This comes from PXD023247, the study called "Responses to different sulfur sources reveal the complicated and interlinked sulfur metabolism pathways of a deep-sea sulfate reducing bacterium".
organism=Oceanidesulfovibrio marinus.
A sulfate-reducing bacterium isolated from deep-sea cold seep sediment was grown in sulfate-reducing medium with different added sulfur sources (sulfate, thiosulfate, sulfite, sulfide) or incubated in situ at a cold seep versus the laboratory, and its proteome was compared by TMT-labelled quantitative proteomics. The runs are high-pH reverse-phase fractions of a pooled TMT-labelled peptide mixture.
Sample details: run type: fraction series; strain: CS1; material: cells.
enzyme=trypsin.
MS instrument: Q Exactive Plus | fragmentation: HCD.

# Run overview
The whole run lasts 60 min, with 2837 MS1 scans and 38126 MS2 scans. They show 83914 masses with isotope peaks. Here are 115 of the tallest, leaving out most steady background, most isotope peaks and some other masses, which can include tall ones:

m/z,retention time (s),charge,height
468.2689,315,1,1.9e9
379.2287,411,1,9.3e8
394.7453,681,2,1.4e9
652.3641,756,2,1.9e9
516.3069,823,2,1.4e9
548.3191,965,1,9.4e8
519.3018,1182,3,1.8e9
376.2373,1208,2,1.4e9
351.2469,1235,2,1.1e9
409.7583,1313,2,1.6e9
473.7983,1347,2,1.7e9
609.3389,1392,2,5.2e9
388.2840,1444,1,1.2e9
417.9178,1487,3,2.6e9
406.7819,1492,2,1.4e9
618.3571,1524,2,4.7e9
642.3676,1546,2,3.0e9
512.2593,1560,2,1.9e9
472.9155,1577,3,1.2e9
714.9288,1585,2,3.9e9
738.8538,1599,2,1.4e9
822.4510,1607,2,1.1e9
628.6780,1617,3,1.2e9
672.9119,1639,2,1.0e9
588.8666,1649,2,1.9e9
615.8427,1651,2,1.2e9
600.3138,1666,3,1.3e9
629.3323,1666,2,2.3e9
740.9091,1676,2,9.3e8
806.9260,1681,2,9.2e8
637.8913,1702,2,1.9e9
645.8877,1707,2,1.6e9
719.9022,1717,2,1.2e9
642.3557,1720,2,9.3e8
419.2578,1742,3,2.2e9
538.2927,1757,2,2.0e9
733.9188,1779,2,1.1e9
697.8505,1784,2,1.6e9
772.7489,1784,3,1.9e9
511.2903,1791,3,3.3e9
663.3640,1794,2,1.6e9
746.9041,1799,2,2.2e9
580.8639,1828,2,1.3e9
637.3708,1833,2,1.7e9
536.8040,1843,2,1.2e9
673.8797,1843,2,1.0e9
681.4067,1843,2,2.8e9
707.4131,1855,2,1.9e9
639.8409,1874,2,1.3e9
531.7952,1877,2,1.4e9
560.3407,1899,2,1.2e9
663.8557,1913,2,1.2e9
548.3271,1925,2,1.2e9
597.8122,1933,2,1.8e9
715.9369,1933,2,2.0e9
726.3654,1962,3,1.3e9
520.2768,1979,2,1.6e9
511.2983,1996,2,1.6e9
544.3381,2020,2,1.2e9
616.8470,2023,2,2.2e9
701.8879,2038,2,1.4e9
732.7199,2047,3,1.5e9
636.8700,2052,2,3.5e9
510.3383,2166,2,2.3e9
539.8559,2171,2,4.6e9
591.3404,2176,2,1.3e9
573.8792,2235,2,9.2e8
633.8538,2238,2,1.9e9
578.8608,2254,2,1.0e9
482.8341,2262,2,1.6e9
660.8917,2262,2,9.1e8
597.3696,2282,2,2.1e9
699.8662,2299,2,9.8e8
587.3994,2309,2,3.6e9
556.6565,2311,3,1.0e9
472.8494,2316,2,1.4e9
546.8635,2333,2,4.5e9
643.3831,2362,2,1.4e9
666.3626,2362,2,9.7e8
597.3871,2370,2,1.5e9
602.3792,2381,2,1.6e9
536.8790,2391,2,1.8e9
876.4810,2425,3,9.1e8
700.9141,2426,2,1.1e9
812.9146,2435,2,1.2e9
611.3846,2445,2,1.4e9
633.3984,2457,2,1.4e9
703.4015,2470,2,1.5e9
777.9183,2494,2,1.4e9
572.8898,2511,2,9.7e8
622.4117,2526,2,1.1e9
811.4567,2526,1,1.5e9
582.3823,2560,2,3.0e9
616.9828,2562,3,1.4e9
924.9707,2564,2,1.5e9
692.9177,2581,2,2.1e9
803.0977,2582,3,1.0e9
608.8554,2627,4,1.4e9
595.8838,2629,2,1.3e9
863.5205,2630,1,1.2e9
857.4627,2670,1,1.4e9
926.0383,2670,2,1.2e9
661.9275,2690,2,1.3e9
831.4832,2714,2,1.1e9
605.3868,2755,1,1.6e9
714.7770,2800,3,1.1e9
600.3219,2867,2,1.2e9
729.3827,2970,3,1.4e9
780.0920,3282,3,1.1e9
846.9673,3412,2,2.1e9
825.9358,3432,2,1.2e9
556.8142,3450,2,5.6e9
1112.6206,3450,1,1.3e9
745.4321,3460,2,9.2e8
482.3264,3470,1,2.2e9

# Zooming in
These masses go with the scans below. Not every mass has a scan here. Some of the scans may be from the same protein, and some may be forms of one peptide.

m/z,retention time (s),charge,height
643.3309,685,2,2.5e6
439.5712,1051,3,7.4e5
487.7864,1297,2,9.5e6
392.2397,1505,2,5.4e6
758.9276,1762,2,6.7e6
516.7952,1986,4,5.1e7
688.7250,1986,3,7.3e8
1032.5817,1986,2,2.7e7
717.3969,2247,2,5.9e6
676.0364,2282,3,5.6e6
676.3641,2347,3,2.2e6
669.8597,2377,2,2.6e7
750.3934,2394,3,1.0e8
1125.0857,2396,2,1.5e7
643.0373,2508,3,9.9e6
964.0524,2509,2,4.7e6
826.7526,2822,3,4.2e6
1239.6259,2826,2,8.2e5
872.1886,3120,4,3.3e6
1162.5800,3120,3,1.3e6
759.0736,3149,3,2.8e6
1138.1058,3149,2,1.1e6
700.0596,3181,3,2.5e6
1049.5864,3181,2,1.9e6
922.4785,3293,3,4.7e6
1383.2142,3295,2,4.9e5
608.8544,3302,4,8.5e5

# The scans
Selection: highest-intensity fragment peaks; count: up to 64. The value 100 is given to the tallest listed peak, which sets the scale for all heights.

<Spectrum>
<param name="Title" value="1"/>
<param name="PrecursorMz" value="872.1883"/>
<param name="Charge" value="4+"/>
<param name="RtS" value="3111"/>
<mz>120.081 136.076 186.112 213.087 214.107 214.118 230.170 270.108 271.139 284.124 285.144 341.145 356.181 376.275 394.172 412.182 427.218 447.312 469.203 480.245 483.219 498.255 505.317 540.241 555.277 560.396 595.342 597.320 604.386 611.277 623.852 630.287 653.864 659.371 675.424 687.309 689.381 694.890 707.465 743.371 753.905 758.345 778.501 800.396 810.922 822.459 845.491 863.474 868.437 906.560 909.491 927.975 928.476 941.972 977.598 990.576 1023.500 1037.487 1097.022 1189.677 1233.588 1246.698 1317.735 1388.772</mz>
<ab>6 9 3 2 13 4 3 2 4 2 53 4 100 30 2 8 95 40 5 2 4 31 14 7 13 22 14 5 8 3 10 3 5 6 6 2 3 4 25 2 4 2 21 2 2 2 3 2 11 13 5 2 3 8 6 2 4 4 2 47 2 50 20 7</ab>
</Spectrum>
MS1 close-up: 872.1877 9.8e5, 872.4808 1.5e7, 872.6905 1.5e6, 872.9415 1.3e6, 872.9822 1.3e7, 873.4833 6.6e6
Interpreted peaks:
y1 376.28
y2 505.32
y3 604.39
y4 675.42
y5 822.46
y6 909.49
b9++ 597.32
b10++ 653.86
b11++ 689.38
b12++ 753.91
b13++ 810.92
b14++ 868.44
b15++ 941.97
b16++ 1023.50
b17++ 1097.02
y6-CH4SO 845.49
Imm-F 120.08
Imm-Y 136.08
intact tag 230.17
Likeliest peptide: (+229.16)-AILEGVHDELAENDFYM(+15.99)VGDISM(+15.99)AVEK(+229.16) (confidence 0.99)

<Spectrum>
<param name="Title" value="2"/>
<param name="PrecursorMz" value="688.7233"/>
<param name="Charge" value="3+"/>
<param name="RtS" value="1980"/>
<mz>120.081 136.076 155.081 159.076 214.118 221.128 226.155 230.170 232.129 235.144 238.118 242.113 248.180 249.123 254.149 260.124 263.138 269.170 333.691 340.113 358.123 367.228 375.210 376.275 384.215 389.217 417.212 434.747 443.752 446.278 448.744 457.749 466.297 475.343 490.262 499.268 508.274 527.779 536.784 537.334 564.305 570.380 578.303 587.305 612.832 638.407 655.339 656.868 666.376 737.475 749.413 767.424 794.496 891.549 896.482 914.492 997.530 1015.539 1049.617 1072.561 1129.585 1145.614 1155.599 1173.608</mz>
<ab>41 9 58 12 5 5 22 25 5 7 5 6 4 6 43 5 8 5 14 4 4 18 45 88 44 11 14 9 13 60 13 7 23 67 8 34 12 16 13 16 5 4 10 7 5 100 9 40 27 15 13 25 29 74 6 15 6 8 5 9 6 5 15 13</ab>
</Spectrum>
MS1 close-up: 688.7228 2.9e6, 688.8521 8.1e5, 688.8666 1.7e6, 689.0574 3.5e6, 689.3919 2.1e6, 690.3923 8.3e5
Interpreted peaks:
y1 376.28
y2 475.34
y3 638.41
y4 737.48
y5 794.50
y6 891.55
y6++ 446.28
y8 1049.62
b1 367.23
b2 466.30
b3 537.33
b3++ 269.17
b4 666.38
b4++ 333.69
b5 767.42
b5++ 384.22
b6 914.49
b6++ 457.75
b7 1015.54
b7++ 508.27
b8 1072.56
b8++ 536.78
b9 1173.61
b9++ 587.31
b5-H2O 749.41
b5-H2O++ 375.21
b6-H2O 896.48
b6-H2O++ 448.74
b7-H2O 997.53
b7-H2O++ 499.27
b8-H2O++ 527.78
b9-H2O 1155.60
b9-H2O++ 578.30
b11-H2O++ 655.34
a9 1145.61
internal PG 155.08
internal TG 159.08
internal TF-CO 221.13
internal VY-CO 235.14
internal TGT-H2O 242.11
internal TF 249.12
internal PGV 254.15
internal TGT 260.12
internal VY 263.14
internal PGVY 417.21
Imm-F 120.08
Imm-Y 136.08
intact tag 230.17
Likeliest peptide: (+229.16)-HVAETFTGTPGVYVK(+229.16) (confidence 0.99)

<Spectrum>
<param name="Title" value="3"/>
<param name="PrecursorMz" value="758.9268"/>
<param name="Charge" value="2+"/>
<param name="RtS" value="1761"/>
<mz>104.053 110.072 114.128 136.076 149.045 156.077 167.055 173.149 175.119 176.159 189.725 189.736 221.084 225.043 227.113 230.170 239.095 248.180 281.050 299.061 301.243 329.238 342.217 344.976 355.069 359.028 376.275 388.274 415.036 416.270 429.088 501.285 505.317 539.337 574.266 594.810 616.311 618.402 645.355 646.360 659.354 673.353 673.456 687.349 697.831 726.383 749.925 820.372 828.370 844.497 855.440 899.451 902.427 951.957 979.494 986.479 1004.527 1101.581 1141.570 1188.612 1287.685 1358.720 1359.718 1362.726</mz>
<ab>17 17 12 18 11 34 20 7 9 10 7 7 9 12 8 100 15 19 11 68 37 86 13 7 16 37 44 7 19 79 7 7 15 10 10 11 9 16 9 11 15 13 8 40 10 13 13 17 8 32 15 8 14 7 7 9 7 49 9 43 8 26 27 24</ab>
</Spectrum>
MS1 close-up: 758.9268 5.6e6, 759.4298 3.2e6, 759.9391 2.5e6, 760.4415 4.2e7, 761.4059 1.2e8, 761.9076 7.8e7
Interpreted peaks:
y1 376.28
y2 505.32
y3 618.40
y5 844.50
y6 1004.53
y7 1101.58
y8 1188.61
y8++ 594.81
b1 329.24
b2 416.27
b4 673.35
b6 899.45
b8 1141.57
a1 301.24
a2 388.27
a4 645.36
parent-H2O++ 749.93
intact tag 230.17
Likeliest peptide: (+229.16)-VSPC(+57.02)PELEK(+229.16) (confidence 0.99)

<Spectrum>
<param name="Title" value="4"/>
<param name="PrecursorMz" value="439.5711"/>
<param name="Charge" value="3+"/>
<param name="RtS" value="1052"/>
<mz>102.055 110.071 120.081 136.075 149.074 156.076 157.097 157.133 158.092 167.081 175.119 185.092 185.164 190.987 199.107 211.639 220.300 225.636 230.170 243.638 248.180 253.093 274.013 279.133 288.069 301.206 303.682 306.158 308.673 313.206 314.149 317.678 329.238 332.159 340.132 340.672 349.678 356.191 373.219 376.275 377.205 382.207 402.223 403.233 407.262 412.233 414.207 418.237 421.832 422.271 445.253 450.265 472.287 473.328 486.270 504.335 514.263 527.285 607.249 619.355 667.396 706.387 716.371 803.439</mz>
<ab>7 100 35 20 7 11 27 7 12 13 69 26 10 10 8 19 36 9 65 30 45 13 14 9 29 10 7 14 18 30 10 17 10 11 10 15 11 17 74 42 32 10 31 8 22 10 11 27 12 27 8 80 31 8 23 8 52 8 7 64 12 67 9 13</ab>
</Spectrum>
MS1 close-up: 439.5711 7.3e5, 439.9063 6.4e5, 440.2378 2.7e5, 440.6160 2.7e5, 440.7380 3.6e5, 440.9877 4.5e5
Interpreted peaks:
y1 175.12
y3 373.22
y4 472.29
y5 619.36
y6 706.39
y7 803.44
y7++ 402.22
b1 377.21
b2 514.26
b3++ 306.16
b4++ 349.68
y1-NH3 158.09
y3-NH3 356.19
b2-CH4SO 450.27
b4-H2O++ 340.67
b5-H2O++ 414.21
a2 486.27
parent-CH4SO+++ 418.24
internal PS-CO 157.10
internal PS-H2O 167.08
internal PS 185.09
internal PT 199.11
internal PSF-H2O 314.15
internal PSF 332.16
Imm-H 110.07
Imm-F 120.08
intact tag 230.17
Likeliest peptide: (+229.16)-M(+15.99)HPSFVPTR (confidence 0.99)

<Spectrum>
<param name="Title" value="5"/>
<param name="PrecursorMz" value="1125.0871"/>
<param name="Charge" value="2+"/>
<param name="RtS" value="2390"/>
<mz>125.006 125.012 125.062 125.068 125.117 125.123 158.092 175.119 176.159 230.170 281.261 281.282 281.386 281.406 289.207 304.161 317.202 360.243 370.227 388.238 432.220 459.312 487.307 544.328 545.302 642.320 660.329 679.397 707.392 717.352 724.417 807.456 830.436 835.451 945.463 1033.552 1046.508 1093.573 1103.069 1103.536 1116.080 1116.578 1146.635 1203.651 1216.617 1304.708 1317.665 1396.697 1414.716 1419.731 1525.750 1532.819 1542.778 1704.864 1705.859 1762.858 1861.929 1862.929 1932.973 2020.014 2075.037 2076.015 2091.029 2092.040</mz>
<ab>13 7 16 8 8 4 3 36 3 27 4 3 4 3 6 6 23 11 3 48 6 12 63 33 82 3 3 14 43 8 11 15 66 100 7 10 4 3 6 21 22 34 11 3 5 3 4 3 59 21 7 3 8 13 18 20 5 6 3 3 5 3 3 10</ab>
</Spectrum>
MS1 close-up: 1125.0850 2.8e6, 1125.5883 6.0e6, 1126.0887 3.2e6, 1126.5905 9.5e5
Interpreted peaks:
y1 175.12
y2 304.16
y3 432.22
y4 545.30
y5 660.33
y6 717.35
y7 830.44
y8 945.46
y9 1046.51
y10 1103.54
y11 1216.62
y12 1317.67
y13 1414.72
y14 1542.78
y16 1762.86
y17 1861.93
y18 1932.97
b1 317.20
b2 388.24
b3 487.31
b4 544.33
b5 707.39
b6 835.45
b8 1033.55
b9 1146.64
b10 1203.65
b11 1304.71
b12 1419.73
b13 1532.82
b15 1704.86
b18 2075.04
y1-NH3 158.09
y5-H2O 642.32
y13-H2O 1396.70
y14-NH3 1525.75
b2-H2O 370.23
a1 289.21
a2 360.24
a3 459.31
a5 679.40
a6 807.46
parent-H2O++ 1116.08
parent-NH3++ 1116.58
intact tag 230.17
b15 isotope 1705.86
y17 isotope 1862.93
Likeliest peptide: (+229.16)-SAVGYQPTLGTDLGDLQER (confidence 0.99)

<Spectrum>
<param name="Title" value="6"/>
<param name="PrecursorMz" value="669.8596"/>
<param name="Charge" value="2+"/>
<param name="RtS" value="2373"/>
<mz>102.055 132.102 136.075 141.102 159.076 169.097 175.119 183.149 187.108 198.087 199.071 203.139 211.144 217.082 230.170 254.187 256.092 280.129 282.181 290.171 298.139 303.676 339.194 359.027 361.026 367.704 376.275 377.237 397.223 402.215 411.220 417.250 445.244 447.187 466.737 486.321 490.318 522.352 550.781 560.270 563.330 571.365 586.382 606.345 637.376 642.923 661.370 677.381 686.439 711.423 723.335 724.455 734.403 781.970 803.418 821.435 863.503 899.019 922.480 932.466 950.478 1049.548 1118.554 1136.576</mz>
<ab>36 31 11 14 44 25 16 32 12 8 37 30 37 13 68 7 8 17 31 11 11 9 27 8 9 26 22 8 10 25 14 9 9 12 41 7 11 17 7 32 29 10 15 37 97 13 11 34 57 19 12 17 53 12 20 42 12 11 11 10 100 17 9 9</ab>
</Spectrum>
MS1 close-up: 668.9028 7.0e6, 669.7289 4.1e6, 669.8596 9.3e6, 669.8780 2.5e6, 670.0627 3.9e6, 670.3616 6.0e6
Interpreted peaks:
y1 132.10
y2 203.14
y3 290.17
b1 377.24
b3 606.35
b4 677.38
b5 734.40
b6 821.44
b7 950.48
b8 1049.55
b9 1136.58
b6-H2O 803.42
b7-H2O 932.47
a7 922.48
Imm-E 102.06
intact tag 230.17
Likeliest peptide: (+229.16)-FTQAGSEVSAL (confidence 0.99)

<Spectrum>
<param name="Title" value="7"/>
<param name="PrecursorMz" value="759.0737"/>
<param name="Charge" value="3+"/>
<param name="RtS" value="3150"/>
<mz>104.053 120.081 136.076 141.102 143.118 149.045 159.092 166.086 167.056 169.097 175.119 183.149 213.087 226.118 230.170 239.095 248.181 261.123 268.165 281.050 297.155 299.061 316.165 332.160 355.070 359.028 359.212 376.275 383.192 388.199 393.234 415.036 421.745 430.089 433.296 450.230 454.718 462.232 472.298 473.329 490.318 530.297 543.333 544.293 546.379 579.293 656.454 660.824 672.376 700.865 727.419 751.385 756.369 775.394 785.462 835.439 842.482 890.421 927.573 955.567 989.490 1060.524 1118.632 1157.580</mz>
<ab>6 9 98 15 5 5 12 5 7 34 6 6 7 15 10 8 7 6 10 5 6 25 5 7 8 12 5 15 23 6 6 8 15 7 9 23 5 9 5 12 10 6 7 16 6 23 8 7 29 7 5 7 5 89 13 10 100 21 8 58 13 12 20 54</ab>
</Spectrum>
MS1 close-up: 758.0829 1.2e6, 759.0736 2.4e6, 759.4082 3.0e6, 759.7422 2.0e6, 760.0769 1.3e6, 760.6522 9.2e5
Interpreted peaks:
y1 175.12
y4 450.23
y7 775.39
y7++ 388.20
y8 890.42
y9 989.49
y10 1060.52
y11 1157.58
y11++ 579.29
y12++ 660.82
b1 359.21
b2 472.30
b3 543.33
b4 672.38
b5 785.46
b6 842.48
b7 955.57
b8 1118.63
a7 927.57
internal PA-CO 141.10
internal PA 169.10
internal DP 213.09
internal YP 261.12
internal PAV 268.17
internal YPA 332.16
internal PAVD 383.19
Imm-Y 136.08
intact tag 230.17
Likeliest peptide: (+229.16)-Q(+0.98)IAELGIYPAVDPLDSTSR (confidence 0.99)

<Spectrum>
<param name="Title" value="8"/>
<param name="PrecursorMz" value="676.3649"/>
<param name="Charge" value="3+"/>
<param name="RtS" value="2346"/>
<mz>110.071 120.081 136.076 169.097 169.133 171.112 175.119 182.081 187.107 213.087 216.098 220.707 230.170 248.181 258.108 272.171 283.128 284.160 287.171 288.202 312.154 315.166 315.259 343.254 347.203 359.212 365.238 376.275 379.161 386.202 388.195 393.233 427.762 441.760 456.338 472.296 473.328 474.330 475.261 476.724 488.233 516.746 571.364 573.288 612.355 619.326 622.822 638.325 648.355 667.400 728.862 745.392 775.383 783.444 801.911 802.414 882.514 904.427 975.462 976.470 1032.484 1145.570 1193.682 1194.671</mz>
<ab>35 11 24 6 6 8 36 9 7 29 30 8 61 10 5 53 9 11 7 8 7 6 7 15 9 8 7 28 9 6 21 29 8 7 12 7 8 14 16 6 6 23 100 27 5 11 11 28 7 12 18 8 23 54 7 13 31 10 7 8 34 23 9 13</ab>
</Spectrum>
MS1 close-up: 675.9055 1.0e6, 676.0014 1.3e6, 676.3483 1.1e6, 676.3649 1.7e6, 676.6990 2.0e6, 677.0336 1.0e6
Interpreted peaks:
y1 175.12
y3 347.20
y4 475.26
y5 638.33
y6 775.38
y6++ 388.20
y7 904.43
y8 975.46
y8++ 488.23
y9 1032.48
y9++ 516.75
y10 1145.57
y10++ 573.29
y11++ 622.82
y13++ 728.86
b1 343.25
b2 456.34
b3 571.36
b5 783.44
b6 882.51
a1 315.26
internal LG 171.11
internal DP 213.09
internal GAE 258.11
internal PN(+0.98)V 312.15
Imm-H 110.07
Imm-Y 136.08
intact tag 230.17
y8 isotope 976.47
Likeliest peptide: (+229.16)-ILDPN(+0.98)VLGAEHYQTAR (confidence 0.98)

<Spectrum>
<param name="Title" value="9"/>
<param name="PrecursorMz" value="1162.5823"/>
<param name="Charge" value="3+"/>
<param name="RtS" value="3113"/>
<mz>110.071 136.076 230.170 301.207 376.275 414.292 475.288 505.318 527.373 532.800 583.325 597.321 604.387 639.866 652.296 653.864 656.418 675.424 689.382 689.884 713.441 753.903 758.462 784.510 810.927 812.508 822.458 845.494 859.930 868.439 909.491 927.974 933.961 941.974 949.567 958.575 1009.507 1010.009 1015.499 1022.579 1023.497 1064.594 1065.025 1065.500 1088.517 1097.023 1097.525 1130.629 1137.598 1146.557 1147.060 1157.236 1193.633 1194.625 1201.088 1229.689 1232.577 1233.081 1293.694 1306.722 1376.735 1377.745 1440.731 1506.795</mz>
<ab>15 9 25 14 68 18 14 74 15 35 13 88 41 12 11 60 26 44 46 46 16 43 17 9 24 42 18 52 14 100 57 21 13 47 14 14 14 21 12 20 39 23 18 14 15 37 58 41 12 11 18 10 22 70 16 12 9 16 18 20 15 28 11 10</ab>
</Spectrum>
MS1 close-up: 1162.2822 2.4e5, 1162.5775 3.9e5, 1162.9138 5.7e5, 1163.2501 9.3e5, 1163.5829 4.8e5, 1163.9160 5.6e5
The same neutral mass as scan 1, in a different charge state and at about the same time. The peaks in common include that scan's b16++, b17++, y1, y2, y3, y4, y5 and y6.
Interpreted peaks:
y1 376.28
y2 505.32
y3 604.39
y4 675.42
y5 822.46
y6 909.49
y7 1022.58
y8 1137.60
y9 1194.63
y10 1293.69
y11 1440.73
y18++ 1147.06
b1 301.21
b2 414.29
b3 527.37
b4 656.42
b5 713.44
b6 812.51
b7 949.57
b7++ 475.29
b8 1064.59
b8++ 532.80
b9 1193.63
b9++ 597.32
b10 1306.72
b10++ 653.86
b11 1377.75
b11++ 689.38
b12 1506.80
b12++ 753.90
b13++ 810.93
b14++ 868.44
b15++ 941.97
b16++ 1023.50
b17++ 1097.02
b18++ 1146.56
b20++ 1232.58
y5-CH4SO 758.46
y6-CH4SO 845.49
y7-CH4SO 958.58
y9-CH4SO 1130.63
y10-CH4SO 1229.69
y11-CH4SO 1376.74
b14-NH3++ 859.93
b17-NH3++ 1088.52
a6 784.51
Imm-H 110.07
Imm-Y 136.08
intact tag 230.17
b11++ isotope 689.88
b17++ isotope 1097.53
b20++ isotope 1233.08
Likeliest peptide: (+229.16)-AILEGVHDELAENDFYM(+15.99)VGDISM(+15.99)AVEK(+229.16) (confidence 0.99)

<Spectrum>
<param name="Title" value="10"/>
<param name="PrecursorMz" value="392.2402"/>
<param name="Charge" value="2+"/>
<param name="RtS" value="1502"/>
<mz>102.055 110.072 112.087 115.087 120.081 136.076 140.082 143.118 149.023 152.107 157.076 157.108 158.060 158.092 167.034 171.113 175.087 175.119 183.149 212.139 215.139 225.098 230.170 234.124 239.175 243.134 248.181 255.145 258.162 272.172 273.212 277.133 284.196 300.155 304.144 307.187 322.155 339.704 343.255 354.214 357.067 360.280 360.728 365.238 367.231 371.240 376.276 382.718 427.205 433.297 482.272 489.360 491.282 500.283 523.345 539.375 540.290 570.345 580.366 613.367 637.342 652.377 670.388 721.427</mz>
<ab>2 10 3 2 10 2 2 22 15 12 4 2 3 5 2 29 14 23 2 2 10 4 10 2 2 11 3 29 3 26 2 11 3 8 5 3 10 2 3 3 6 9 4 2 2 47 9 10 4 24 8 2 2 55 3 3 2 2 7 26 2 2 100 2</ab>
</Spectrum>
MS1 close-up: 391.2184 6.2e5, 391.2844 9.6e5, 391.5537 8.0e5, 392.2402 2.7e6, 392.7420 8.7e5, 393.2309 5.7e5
Interpreted peaks:
y1 175.12
y2 272.17
y3 371.24
y4 500.28
y5 613.37
y5++ 307.19
y6 670.39
b2 171.11
b3 284.20
y1-H2O 157.11
y1-NH3 158.09
y2-NH3 255.15
y3-NH3 354.21
y4-H2O 482.27
y6-H2O 652.38
a2 143.12
internal LE-CO 215.14
internal LE 243.13
internal GLE 300.16
Imm-E 102.06
Imm-R-NH3 112.09
Likeliest peptide: LGLEVPR (confidence 0.99)

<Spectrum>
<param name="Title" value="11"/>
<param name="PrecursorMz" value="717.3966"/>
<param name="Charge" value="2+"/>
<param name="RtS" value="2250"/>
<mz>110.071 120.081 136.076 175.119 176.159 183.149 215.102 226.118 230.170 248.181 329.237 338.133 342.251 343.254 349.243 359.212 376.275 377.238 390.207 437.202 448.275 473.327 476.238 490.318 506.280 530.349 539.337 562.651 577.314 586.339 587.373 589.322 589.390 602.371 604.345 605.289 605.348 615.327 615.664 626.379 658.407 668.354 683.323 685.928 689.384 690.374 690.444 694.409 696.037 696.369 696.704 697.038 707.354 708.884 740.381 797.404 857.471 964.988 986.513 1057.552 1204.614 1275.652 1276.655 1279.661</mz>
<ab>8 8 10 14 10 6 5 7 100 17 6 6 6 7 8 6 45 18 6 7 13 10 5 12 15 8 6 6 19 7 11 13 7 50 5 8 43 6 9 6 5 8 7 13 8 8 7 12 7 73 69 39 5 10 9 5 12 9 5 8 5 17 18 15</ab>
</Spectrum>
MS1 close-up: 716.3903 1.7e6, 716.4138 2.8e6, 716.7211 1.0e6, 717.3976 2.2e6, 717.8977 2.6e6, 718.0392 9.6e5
Interpreted peaks:
y1 376.28
y2 490.32
y4 694.41
y5 857.47
y6 986.51
y7 1057.55
b1 377.24
b2 448.28
b3 577.31
b4 740.38
b5 797.40
a1 349.24
parent-NH3++ 708.88
Imm-F 120.08
Imm-Y 136.08
intact tag 230.17
Likeliest peptide: (+229.16)-FAEYGFNK(+229.16) (confidence 0.99)

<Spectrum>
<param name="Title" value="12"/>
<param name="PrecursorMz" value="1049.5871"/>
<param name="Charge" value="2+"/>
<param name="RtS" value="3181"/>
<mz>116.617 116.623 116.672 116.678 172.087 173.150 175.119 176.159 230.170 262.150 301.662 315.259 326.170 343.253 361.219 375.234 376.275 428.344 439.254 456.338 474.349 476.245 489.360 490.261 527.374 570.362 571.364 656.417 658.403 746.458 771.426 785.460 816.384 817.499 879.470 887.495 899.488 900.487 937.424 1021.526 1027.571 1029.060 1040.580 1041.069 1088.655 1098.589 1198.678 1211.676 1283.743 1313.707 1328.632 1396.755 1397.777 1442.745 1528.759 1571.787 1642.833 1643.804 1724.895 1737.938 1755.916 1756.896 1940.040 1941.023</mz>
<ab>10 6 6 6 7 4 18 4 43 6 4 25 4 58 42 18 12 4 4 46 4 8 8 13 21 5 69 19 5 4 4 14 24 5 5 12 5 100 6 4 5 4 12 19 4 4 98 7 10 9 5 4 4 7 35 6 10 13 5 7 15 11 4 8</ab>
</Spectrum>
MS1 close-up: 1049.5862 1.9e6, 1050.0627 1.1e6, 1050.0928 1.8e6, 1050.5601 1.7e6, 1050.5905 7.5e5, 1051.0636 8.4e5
Interpreted peaks:
y1 175.12
y2 262.15
y3 361.22
y4 476.25
y8 887.50
y11 1198.68
y12 1313.71
y13 1442.75
y14 1571.79
y15 1642.83
y16 1755.92
b1 343.25
b2 456.34
b3 527.37
b4 656.42
b5 785.46
b6 900.49
b8 1098.59
b9 1211.68
b11 1396.76
b14 1737.94
a1 315.26
a2 428.34
parent-H2O++ 1040.58
parent-NH3++ 1041.07
intact tag 230.17
Likeliest peptide: (+229.16)-ILAEEDPTIGQLIDVSR (confidence 0.99)

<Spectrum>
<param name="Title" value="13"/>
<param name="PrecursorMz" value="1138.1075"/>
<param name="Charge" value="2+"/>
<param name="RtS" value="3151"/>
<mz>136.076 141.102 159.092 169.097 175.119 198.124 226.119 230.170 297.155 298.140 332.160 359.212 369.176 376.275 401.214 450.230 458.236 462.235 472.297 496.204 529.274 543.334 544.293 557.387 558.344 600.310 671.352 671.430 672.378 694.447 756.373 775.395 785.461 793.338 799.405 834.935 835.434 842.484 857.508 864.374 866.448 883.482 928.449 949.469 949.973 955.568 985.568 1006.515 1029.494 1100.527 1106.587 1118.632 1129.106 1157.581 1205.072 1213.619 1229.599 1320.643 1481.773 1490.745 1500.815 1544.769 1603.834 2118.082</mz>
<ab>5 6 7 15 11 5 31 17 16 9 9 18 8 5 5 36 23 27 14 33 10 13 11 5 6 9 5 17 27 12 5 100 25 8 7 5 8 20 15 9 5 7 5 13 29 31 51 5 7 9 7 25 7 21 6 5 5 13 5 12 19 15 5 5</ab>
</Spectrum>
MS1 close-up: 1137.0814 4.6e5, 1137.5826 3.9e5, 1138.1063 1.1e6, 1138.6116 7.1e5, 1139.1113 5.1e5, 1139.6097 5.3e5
The same neutral mass as scan 7, at another charge and at about the same time. Shared peaks include that scan's b5, b6, b7, b8, y1, y4, y7 and y11.
Interpreted peaks:
y1 175.12
y4 450.23
y7 775.40
y11 1157.58
y12 1320.64
y14 1490.75
y15 1603.83
b1 359.21
b2 472.30
b3 543.33
b4 672.38
b5 785.46
b6 842.48
b7 955.57
b8 1118.63
b12 1500.82
parent-H2O++ 1129.11
internal PA-CO 141.10
internal PA 169.10
internal YPA 332.16
Imm-Y 136.08
intact tag 230.17
Likeliest peptide: (+229.16)-Q(+0.98)IAELGIYPAVDPLDSTSR (confidence 0.99)

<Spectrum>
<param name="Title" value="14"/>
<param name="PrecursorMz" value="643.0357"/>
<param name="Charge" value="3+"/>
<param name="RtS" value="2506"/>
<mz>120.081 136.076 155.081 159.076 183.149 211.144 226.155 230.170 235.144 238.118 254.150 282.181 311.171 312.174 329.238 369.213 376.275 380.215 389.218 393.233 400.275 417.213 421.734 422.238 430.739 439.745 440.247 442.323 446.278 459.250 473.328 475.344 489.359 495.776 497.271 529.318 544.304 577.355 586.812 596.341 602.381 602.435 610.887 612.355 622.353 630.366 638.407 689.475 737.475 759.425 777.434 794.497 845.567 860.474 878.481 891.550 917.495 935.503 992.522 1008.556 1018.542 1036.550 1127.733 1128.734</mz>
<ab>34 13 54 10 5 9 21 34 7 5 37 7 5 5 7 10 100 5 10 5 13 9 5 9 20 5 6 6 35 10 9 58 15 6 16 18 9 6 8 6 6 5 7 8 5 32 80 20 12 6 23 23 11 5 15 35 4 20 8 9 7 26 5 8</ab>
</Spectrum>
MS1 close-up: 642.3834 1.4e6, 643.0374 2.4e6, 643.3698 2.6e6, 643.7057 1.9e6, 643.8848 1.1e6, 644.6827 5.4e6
Against scan 2, the neutral mass is about 137.06 Da lighter. The peaks in common include scan 2's y1, y2, y3, y4, y5, y6 and y6++. Moved by the same mass: scan 2's b2 to 329.24 (b1 here), b3 to 400.28 (b2 here), b4 to 529.32 (b3 here), b5 to 630.37 (b4 here), b6 to 777.43 (b5 here).
Interpreted peaks:
y1 376.28
y2 475.34
y3 638.41
y4 737.48
y5 794.50
y6 891.55
y6++ 446.28
b1 329.24
b2 400.28
b3 529.32
b4 630.37
b5 777.43
b6 878.48
b7 935.50
b8 1036.55
b4-H2O 612.36
b5-H2O 759.43
b6-H2O 860.47
b7-H2O 917.50
b8-H2O 1018.54
a8 1008.56
internal PG 155.08
internal TG 159.08
internal PGV 254.15
internal PGVY 417.21
Imm-F 120.08
Imm-Y 136.08
intact tag 230.17
Likeliest peptide: (+229.16)-VAETFTGTPGVYVK(+229.16) (confidence 0.99)

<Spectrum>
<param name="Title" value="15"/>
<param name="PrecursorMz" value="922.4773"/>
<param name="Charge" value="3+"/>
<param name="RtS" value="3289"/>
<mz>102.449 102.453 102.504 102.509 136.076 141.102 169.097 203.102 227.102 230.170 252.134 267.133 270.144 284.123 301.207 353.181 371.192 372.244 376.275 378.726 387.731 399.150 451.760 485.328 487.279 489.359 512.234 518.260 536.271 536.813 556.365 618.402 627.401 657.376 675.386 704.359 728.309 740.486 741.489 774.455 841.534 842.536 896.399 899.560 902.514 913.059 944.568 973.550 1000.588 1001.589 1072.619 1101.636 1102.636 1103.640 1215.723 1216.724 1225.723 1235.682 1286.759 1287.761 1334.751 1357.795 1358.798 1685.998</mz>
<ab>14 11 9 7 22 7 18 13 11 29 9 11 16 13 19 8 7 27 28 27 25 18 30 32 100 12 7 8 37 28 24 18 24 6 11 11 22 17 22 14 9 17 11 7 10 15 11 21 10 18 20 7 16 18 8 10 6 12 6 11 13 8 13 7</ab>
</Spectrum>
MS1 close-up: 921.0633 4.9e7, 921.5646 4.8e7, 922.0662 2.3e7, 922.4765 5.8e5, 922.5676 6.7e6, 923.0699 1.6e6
Interpreted peaks:
y2 267.13
y5 536.27
y7 704.36
b5 675.39
b6 774.46
b7 902.51
b8 973.55
b9 1072.62
b10 1235.68
b11 1334.75
y5-H2O 518.26
b5-H2O 657.38
Imm-Y 136.08
intact tag 230.17
Likeliest peptide: (+229.16)-GSITSVQAVYVPADDLTDPAPATTF (confidence 0.90)

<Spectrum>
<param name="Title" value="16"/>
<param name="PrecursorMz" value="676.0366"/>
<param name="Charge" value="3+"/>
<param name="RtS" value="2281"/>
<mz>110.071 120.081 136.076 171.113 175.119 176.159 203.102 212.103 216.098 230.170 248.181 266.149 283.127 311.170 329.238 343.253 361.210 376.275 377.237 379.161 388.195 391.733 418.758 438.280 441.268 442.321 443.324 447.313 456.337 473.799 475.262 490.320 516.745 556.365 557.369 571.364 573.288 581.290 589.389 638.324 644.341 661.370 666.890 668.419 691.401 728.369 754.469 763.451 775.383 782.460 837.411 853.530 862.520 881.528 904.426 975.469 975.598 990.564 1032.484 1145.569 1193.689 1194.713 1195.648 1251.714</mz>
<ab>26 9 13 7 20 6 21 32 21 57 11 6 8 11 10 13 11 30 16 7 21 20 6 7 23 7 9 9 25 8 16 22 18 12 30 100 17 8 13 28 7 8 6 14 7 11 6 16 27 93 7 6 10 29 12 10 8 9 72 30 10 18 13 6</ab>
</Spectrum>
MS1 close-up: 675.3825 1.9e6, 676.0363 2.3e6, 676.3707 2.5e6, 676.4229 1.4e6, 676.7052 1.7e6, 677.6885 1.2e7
Against scan 8, the neutral mass is about 0.98 Da lighter. The peaks in common include scan 8's y6, y6++, y7, y8, y9, y9++, y10 and y10++. Shifted by that mass, divided by the ion's charge: that scan's b5 to 782.46, b6 to 881.53, y13++ to 728.37.
Interpreted peaks:
y1 175.12
y4 475.26
y5 638.32
y6 775.38
y6++ 388.20
y7 904.43
y8 975.47
y9 1032.48
y9++ 516.75
y10 1145.57
y10++ 573.29
y13++ 728.37
b1 343.25
b2 456.34
b3 571.36
b4 668.42
b5 782.46
b6 881.53
b10 1251.71
a5 754.47
a6 853.53
internal LG 171.11
internal PN 212.10
internal PNV 311.17
Imm-H 110.07
Imm-Y 136.08
intact tag 230.17
Likeliest peptide: (+229.16)-ILDPNVLGAEHYQTAR (confidence 0.99)

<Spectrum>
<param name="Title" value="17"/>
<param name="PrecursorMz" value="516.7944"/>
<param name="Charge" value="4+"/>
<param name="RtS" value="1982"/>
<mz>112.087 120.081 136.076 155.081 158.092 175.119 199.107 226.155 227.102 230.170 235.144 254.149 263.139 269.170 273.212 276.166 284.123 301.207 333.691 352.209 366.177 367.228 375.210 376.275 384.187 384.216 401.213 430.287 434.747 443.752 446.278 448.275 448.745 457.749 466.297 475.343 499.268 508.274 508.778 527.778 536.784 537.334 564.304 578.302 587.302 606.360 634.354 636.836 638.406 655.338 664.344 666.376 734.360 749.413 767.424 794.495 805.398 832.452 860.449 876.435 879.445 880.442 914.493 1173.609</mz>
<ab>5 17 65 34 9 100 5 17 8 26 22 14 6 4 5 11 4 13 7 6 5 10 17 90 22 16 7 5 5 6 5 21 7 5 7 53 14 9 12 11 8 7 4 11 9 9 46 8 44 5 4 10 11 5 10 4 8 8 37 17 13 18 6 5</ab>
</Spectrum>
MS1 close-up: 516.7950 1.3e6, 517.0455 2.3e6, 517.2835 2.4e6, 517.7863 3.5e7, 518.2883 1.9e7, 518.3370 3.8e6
The same neutral mass as scan 2, in a different charge state and at about the same time. Shared peaks include that scan's b8++, b9, b9++, y1, y2, y3, y5 and y6++.
Interpreted peaks:
y1 376.28
y2 475.34
y3 638.41
y5 794.50
y6++ 446.28
b1 367.23
b2 466.30
b3 537.33
b3++ 269.17
b4 666.38
b4++ 333.69
b5 767.42
b5++ 384.22
b6 914.49
b6++ 457.75
b7++ 508.27
b8++ 536.78
b9 1173.61
b9++ 587.30
b11++ 664.34
b5-H2O 749.41
b5-H2O++ 375.21
b6-H2O++ 448.75
b7-H2O++ 499.27
b8-H2O++ 527.78
b9-H2O++ 578.30
b11-H2O++ 655.34
internal PG 155.08
internal TP 199.11
internal VY-CO 235.14
internal PGV 254.15
internal VY 263.14
Imm-F 120.08
Imm-Y 136.08
intact tag 230.17
b7++ isotope 508.78
Likeliest peptide: (+229.16)-HVAETFTGTPGVYVK(+229.16) (confidence 0.99)

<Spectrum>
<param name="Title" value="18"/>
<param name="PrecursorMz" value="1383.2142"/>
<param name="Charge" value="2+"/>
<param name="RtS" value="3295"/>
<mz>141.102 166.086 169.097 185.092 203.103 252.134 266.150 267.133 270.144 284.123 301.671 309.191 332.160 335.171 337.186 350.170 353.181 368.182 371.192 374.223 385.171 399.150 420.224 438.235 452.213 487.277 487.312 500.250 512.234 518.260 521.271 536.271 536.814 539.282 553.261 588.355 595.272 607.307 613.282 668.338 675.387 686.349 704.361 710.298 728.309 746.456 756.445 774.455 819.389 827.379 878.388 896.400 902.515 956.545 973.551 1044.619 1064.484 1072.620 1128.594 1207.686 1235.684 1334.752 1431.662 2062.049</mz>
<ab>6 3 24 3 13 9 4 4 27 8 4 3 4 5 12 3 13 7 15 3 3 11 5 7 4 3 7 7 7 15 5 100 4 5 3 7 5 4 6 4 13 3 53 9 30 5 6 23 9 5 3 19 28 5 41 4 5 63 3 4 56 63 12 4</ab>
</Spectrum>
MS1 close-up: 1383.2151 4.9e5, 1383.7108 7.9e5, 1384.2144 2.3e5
Same neutral mass as scan 15, at another charge and at about the same time. The peaks in common include that scan's b7, b8, b9, b10, b11, y2, y5 and y7.
Interpreted peaks:
y1 166.09
y2 267.13
y3 368.18
y5 536.27
y6 607.31
y7 704.36
y8 819.39
y14 1431.66
b2 374.22
b3 487.31
b4 588.36
b5 675.39
b6 774.46
b7 902.52
b8 973.55
b9 1072.62
b10 1235.68
b11 1334.75
b18 2062.05
y3-H2O 350.17
y5-H2O 518.26
y7-H2O 686.35
b6-H2O 756.45
a6 746.46
a9 1044.62
a10 1207.69
internal PA-CO 141.10
internal PA 169.10
internal TT-H2O 185.09
internal TT 203.10
internal PAT-H2O 252.13
internal PAP 266.15
internal PAT 270.14
internal PAD 284.12
internal PAPA 337.19
internal PATT 371.19
internal TDPA 385.17
internal PADD 399.15
internal PAPAT 438.24
internal PADDL 512.23
internal PAPATT 539.28
internal PADDLT 613.28
Likeliest peptide: (+229.16)-GSITSVQAVYVPADDLTDPAPATTF (confidence 0.99)

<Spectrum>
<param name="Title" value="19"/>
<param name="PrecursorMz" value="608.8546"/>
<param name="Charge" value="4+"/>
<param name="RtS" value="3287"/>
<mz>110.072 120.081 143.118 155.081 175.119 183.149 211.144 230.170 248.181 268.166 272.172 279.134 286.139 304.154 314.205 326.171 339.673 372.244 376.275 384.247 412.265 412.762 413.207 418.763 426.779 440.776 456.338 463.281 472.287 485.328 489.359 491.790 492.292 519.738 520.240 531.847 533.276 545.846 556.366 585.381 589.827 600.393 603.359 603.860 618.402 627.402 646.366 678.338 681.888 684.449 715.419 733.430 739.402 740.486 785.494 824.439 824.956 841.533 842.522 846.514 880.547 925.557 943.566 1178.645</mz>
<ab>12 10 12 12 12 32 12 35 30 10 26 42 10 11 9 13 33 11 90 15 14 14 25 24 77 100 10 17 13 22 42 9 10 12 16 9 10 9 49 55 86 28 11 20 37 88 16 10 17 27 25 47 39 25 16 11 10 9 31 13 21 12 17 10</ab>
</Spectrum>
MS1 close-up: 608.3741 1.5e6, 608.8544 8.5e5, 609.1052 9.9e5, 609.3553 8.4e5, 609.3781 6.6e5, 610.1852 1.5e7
Interpreted peaks: none
Likeliest peptide: unassigned

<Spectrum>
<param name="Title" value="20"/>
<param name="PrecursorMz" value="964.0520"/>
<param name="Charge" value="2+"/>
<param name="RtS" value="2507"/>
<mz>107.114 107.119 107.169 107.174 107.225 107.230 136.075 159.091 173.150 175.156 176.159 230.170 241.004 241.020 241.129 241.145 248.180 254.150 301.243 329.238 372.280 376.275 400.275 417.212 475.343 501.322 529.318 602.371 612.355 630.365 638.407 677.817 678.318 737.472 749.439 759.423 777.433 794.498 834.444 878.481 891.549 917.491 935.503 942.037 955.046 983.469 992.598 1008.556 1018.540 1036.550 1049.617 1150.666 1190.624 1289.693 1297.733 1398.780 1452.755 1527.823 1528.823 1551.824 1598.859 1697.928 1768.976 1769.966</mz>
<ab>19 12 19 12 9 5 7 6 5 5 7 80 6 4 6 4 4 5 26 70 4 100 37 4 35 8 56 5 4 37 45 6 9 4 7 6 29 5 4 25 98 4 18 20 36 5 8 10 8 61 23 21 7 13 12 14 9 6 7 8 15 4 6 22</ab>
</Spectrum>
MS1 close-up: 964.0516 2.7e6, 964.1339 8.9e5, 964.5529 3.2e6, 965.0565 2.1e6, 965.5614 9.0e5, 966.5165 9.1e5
The same neutral mass as scan 14, at another charge and at about the same time. Recurring here: scan 14's b7, b8, y1, y2, y3, y4, y5 and y6.
Interpreted peaks:
y1 376.28
y2 475.34
y3 638.41
y4 737.47
y5 794.50
y6 891.55
y7 992.60
y8 1049.62
y9 1150.67
y10 1297.73
y11 1398.78
y12 1527.82
y13 1598.86
b1 329.24
b2 400.28
b3 529.32
b4 630.37
b5 777.43
b6 878.48
b7 935.50
b8 1036.55
b10 1190.62
b11 1289.69
b12 1452.76
b13 1551.82
b4-H2O 612.36
b5-H2O 759.42
b7-H2O 917.49
b8-H2O 1018.54
a1 301.24
a2 372.28
a3 501.32
a4 602.37
a5 749.44
a8 1008.56
parent-H2O++ 955.05
internal PGV 254.15
internal PGVY 417.21
Imm-Y 136.08
intact tag 230.17
y12 isotope 1528.82
Likeliest peptide: (+229.16)-VAETFTGTPGVYVK(+229.16) (confidence 0.99)

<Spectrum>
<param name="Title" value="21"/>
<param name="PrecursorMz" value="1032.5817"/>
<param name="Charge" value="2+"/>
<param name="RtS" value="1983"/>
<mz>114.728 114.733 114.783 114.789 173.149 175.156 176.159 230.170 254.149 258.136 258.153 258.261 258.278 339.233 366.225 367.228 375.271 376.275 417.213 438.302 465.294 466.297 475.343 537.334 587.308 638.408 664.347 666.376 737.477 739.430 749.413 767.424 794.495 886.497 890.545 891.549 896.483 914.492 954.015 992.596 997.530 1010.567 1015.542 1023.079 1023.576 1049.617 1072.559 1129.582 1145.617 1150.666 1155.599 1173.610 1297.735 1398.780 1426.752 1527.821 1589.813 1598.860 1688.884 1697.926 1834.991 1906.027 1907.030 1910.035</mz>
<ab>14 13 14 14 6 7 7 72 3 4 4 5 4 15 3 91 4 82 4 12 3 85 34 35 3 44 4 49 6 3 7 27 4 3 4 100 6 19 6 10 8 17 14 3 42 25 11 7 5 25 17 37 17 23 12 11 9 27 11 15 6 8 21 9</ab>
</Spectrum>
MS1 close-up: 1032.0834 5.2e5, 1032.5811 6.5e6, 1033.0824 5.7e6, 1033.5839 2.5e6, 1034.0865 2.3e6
Same neutral mass as scan 17, in a different charge state and at about the same time. The peaks in common include scan 17's b6, b9, b9++, b11++, y1, y2, y3 and y5.
Interpreted peaks:
y1 376.28
y2 475.34
y3 638.41
y4 737.48
y5 794.50
y6 891.55
y7 992.60
y8 1049.62
y9 1150.67
y10 1297.74
y11 1398.78
y12 1527.82
y13 1598.86
y14 1697.93
b1 367.23
b2 466.30
b3 537.33
b4 666.38
b5 767.42
b6 914.49
b7 1015.54
b8 1072.56
b9 1173.61
b9++ 587.31
b11++ 664.35
b12 1426.75
b13 1589.81
b14 1688.88
b5-H2O 749.41
b6-H2O 896.48
b7-H2O 997.53
b9-H2O 1155.60
a1 339.23
a2 438.30
a5 739.43
a6 886.50
a9 1145.62
parent-H2O++ 1023.58
internal PGV 254.15
internal PGVY 417.21
intact tag 230.17
Likeliest peptide: (+229.16)-HVAETFTGTPGVYVK(+229.16) (confidence 0.99)

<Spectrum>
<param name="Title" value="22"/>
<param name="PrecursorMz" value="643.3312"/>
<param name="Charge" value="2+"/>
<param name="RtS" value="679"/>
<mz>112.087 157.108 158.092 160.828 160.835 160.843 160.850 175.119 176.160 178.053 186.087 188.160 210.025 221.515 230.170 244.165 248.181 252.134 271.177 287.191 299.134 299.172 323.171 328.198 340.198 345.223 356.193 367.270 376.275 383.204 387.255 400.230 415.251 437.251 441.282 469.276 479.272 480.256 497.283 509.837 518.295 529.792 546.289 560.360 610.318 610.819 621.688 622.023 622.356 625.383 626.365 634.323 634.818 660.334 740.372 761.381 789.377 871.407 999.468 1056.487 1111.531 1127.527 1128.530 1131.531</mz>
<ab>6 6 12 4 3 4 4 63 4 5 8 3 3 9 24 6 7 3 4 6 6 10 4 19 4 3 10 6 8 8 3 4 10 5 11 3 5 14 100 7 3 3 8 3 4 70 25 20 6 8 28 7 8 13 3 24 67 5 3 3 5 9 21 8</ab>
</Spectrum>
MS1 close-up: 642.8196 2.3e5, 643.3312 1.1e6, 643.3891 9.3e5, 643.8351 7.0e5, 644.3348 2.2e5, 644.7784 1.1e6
Interpreted peaks:
y1 175.12
y4 400.23
y5 497.28
y7 740.37
y8 871.41
y9 999.47
b1 287.19
b2 415.25
b3 546.29
b4 660.33
b5 789.38
b9 1111.53
y1-H2O 157.11
y1-NH3 158.09
y4-NH3 383.20
y5-NH3 480.26
a2 387.26
a3 518.30
a5 761.38
parent-H2O++ 634.32
parent-NH3++ 634.82
internal PPG 252.13
internal PPGA 323.17
Imm-R-NH3 112.09
intact tag 230.17
Likeliest peptide: (+229.16)-GQMNEPPGAR (confidence 0.99)

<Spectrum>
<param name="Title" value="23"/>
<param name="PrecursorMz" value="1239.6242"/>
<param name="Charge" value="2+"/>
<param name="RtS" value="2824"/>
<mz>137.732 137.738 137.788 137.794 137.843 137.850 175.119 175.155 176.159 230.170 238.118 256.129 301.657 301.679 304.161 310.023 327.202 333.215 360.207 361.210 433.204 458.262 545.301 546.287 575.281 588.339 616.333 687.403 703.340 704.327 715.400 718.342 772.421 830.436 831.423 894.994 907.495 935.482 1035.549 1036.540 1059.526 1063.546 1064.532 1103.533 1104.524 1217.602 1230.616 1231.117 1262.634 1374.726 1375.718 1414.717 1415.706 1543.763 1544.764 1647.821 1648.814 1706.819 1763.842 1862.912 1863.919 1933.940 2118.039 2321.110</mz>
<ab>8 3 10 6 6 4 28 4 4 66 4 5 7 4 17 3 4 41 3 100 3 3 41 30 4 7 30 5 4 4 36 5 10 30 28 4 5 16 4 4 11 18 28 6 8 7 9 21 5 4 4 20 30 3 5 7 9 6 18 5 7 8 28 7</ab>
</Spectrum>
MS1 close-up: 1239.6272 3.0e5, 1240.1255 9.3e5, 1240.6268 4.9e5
Interpreted peaks:
y1 175.12
y2 304.16
y3 433.20
y4 546.29
y6 718.34
y7 831.42
y10 1104.52
y11 1217.60
y13 1415.71
y14 1543.76
y15 1706.82
y16 1763.84
y17 1862.91
y18 1933.94
y20 2118.04
y20++ 1059.53
b1 361.21
b2 458.26
b3 545.30
b4 616.33
b5 715.40
b6 772.42
b7 935.48
b8 1063.55
b11 1374.73
b14 1647.82
b12-NH3 1414.72
a1 333.22
a4 588.34
a5 687.40
a7 907.50
a8 1035.55
parent-H2O++ 1230.62
parent-NH3++ 1231.12
internal PSA-H2O 238.12
internal PSA 256.13
internal PSAVGY 575.28
intact tag 230.17
b11 isotope 1375.72
y14 isotope 1544.76
b14 isotope 1648.81
y17 isotope 1863.92
Likeliest peptide: (+229.16)-MPSAVGYQPTLGTDLGDLQ(+0.98)ER (confidence 0.99)

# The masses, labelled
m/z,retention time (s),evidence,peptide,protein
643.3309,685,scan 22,(+229.16)-GQMNEPPGAR,atpD
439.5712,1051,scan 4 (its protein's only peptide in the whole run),(+229.16)-M(+15.99)HPSFVPTR,Pyruvoyl-dependent arginine decarboxylase AaxB (A0A6P1ZHC0) (rests on one peptide)
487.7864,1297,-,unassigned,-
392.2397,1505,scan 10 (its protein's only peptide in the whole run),LGLEVPR,csrA (rests on one peptide)
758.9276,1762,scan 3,(+229.16)-VSPC(+57.02)PELEK(+229.16),dnaE
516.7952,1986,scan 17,(+229.16)-HVAETFTGTPGVYVK(+229.16),atpD
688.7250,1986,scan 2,(+229.16)-HVAETFTGTPGVYVK(+229.16),atpD
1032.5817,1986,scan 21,(+229.16)-HVAETFTGTPGVYVK(+229.16),atpD
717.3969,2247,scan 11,(+229.16)-FAEYGFNK(+229.16),dnaE
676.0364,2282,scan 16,(+229.16)-ILDPNVLGAEHYQTAR,atpD
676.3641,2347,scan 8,(+229.16)-ILDPN(+0.98)VLGAEHYQTAR,atpD
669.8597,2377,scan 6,(+229.16)-FTQAGSEVSAL,atpD
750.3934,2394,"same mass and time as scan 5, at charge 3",(+229.16)-SAVGYQPTLGTDLGDLQER,atpD
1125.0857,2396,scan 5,(+229.16)-SAVGYQPTLGTDLGDLQER,atpD
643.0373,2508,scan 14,(+229.16)-VAETFTGTPGVYVK(+229.16),atpD
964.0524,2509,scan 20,(+229.16)-VAETFTGTPGVYVK(+229.16),atpD
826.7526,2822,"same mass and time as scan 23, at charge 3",(+229.16)-MPSAVGYQPTLGTDLGDLQ(+0.98)ER,atpD
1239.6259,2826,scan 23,(+229.16)-MPSAVGYQPTLGTDLGDLQ(+0.98)ER,atpD
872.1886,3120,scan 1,(+229.16)-AILEGVHDELAENDFYM(+15.99)VGDISM(+15.99)AVEK(+229.16),atpD
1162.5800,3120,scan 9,(+229.16)-AILEGVHDELAENDFYM(+15.99)VGDISM(+15.99)AVEK(+229.16),atpD
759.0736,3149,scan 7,(+229.16)-Q(+0.98)IAELGIYPAVDPLDSTSR,atpD
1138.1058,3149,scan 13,(+229.16)-Q(+0.98)IAELGIYPAVDPLDSTSR,atpD
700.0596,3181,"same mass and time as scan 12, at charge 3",(+229.16)-ILAEEDPTIGQLIDVSR,dnaE
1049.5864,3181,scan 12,(+229.16)-ILAEEDPTIGQLIDVSR,dnaE
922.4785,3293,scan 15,(+229.16)-GSITSVQAVYVPADDLTDPAPATTF,atpD
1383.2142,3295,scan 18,(+229.16)-GSITSVQAVYVPADDLTDPAPATTF,atpD
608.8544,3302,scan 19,unassigned,-

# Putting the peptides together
- Scans 1, 2, 5, 6, 7, 8, 9, 13, 14, 15, 16, 17, 18, 20, 21, 22 and 23: 10 peptides of ATP synthase subunit beta (atpD, A0A6P1ZNR4). These scans cover residues 214-223, 255-265, 269-289, 296-320, 332-366, 413-427 and 437-463 of its 471 residues.
- Scans 3, 11 and 12: 3 peptides of DNA polymerase III subunit alpha (dnaE, A0A6M4XA19). These scans cover residues 483-499, 741-748 and 1135-1143 of its 1175 residues.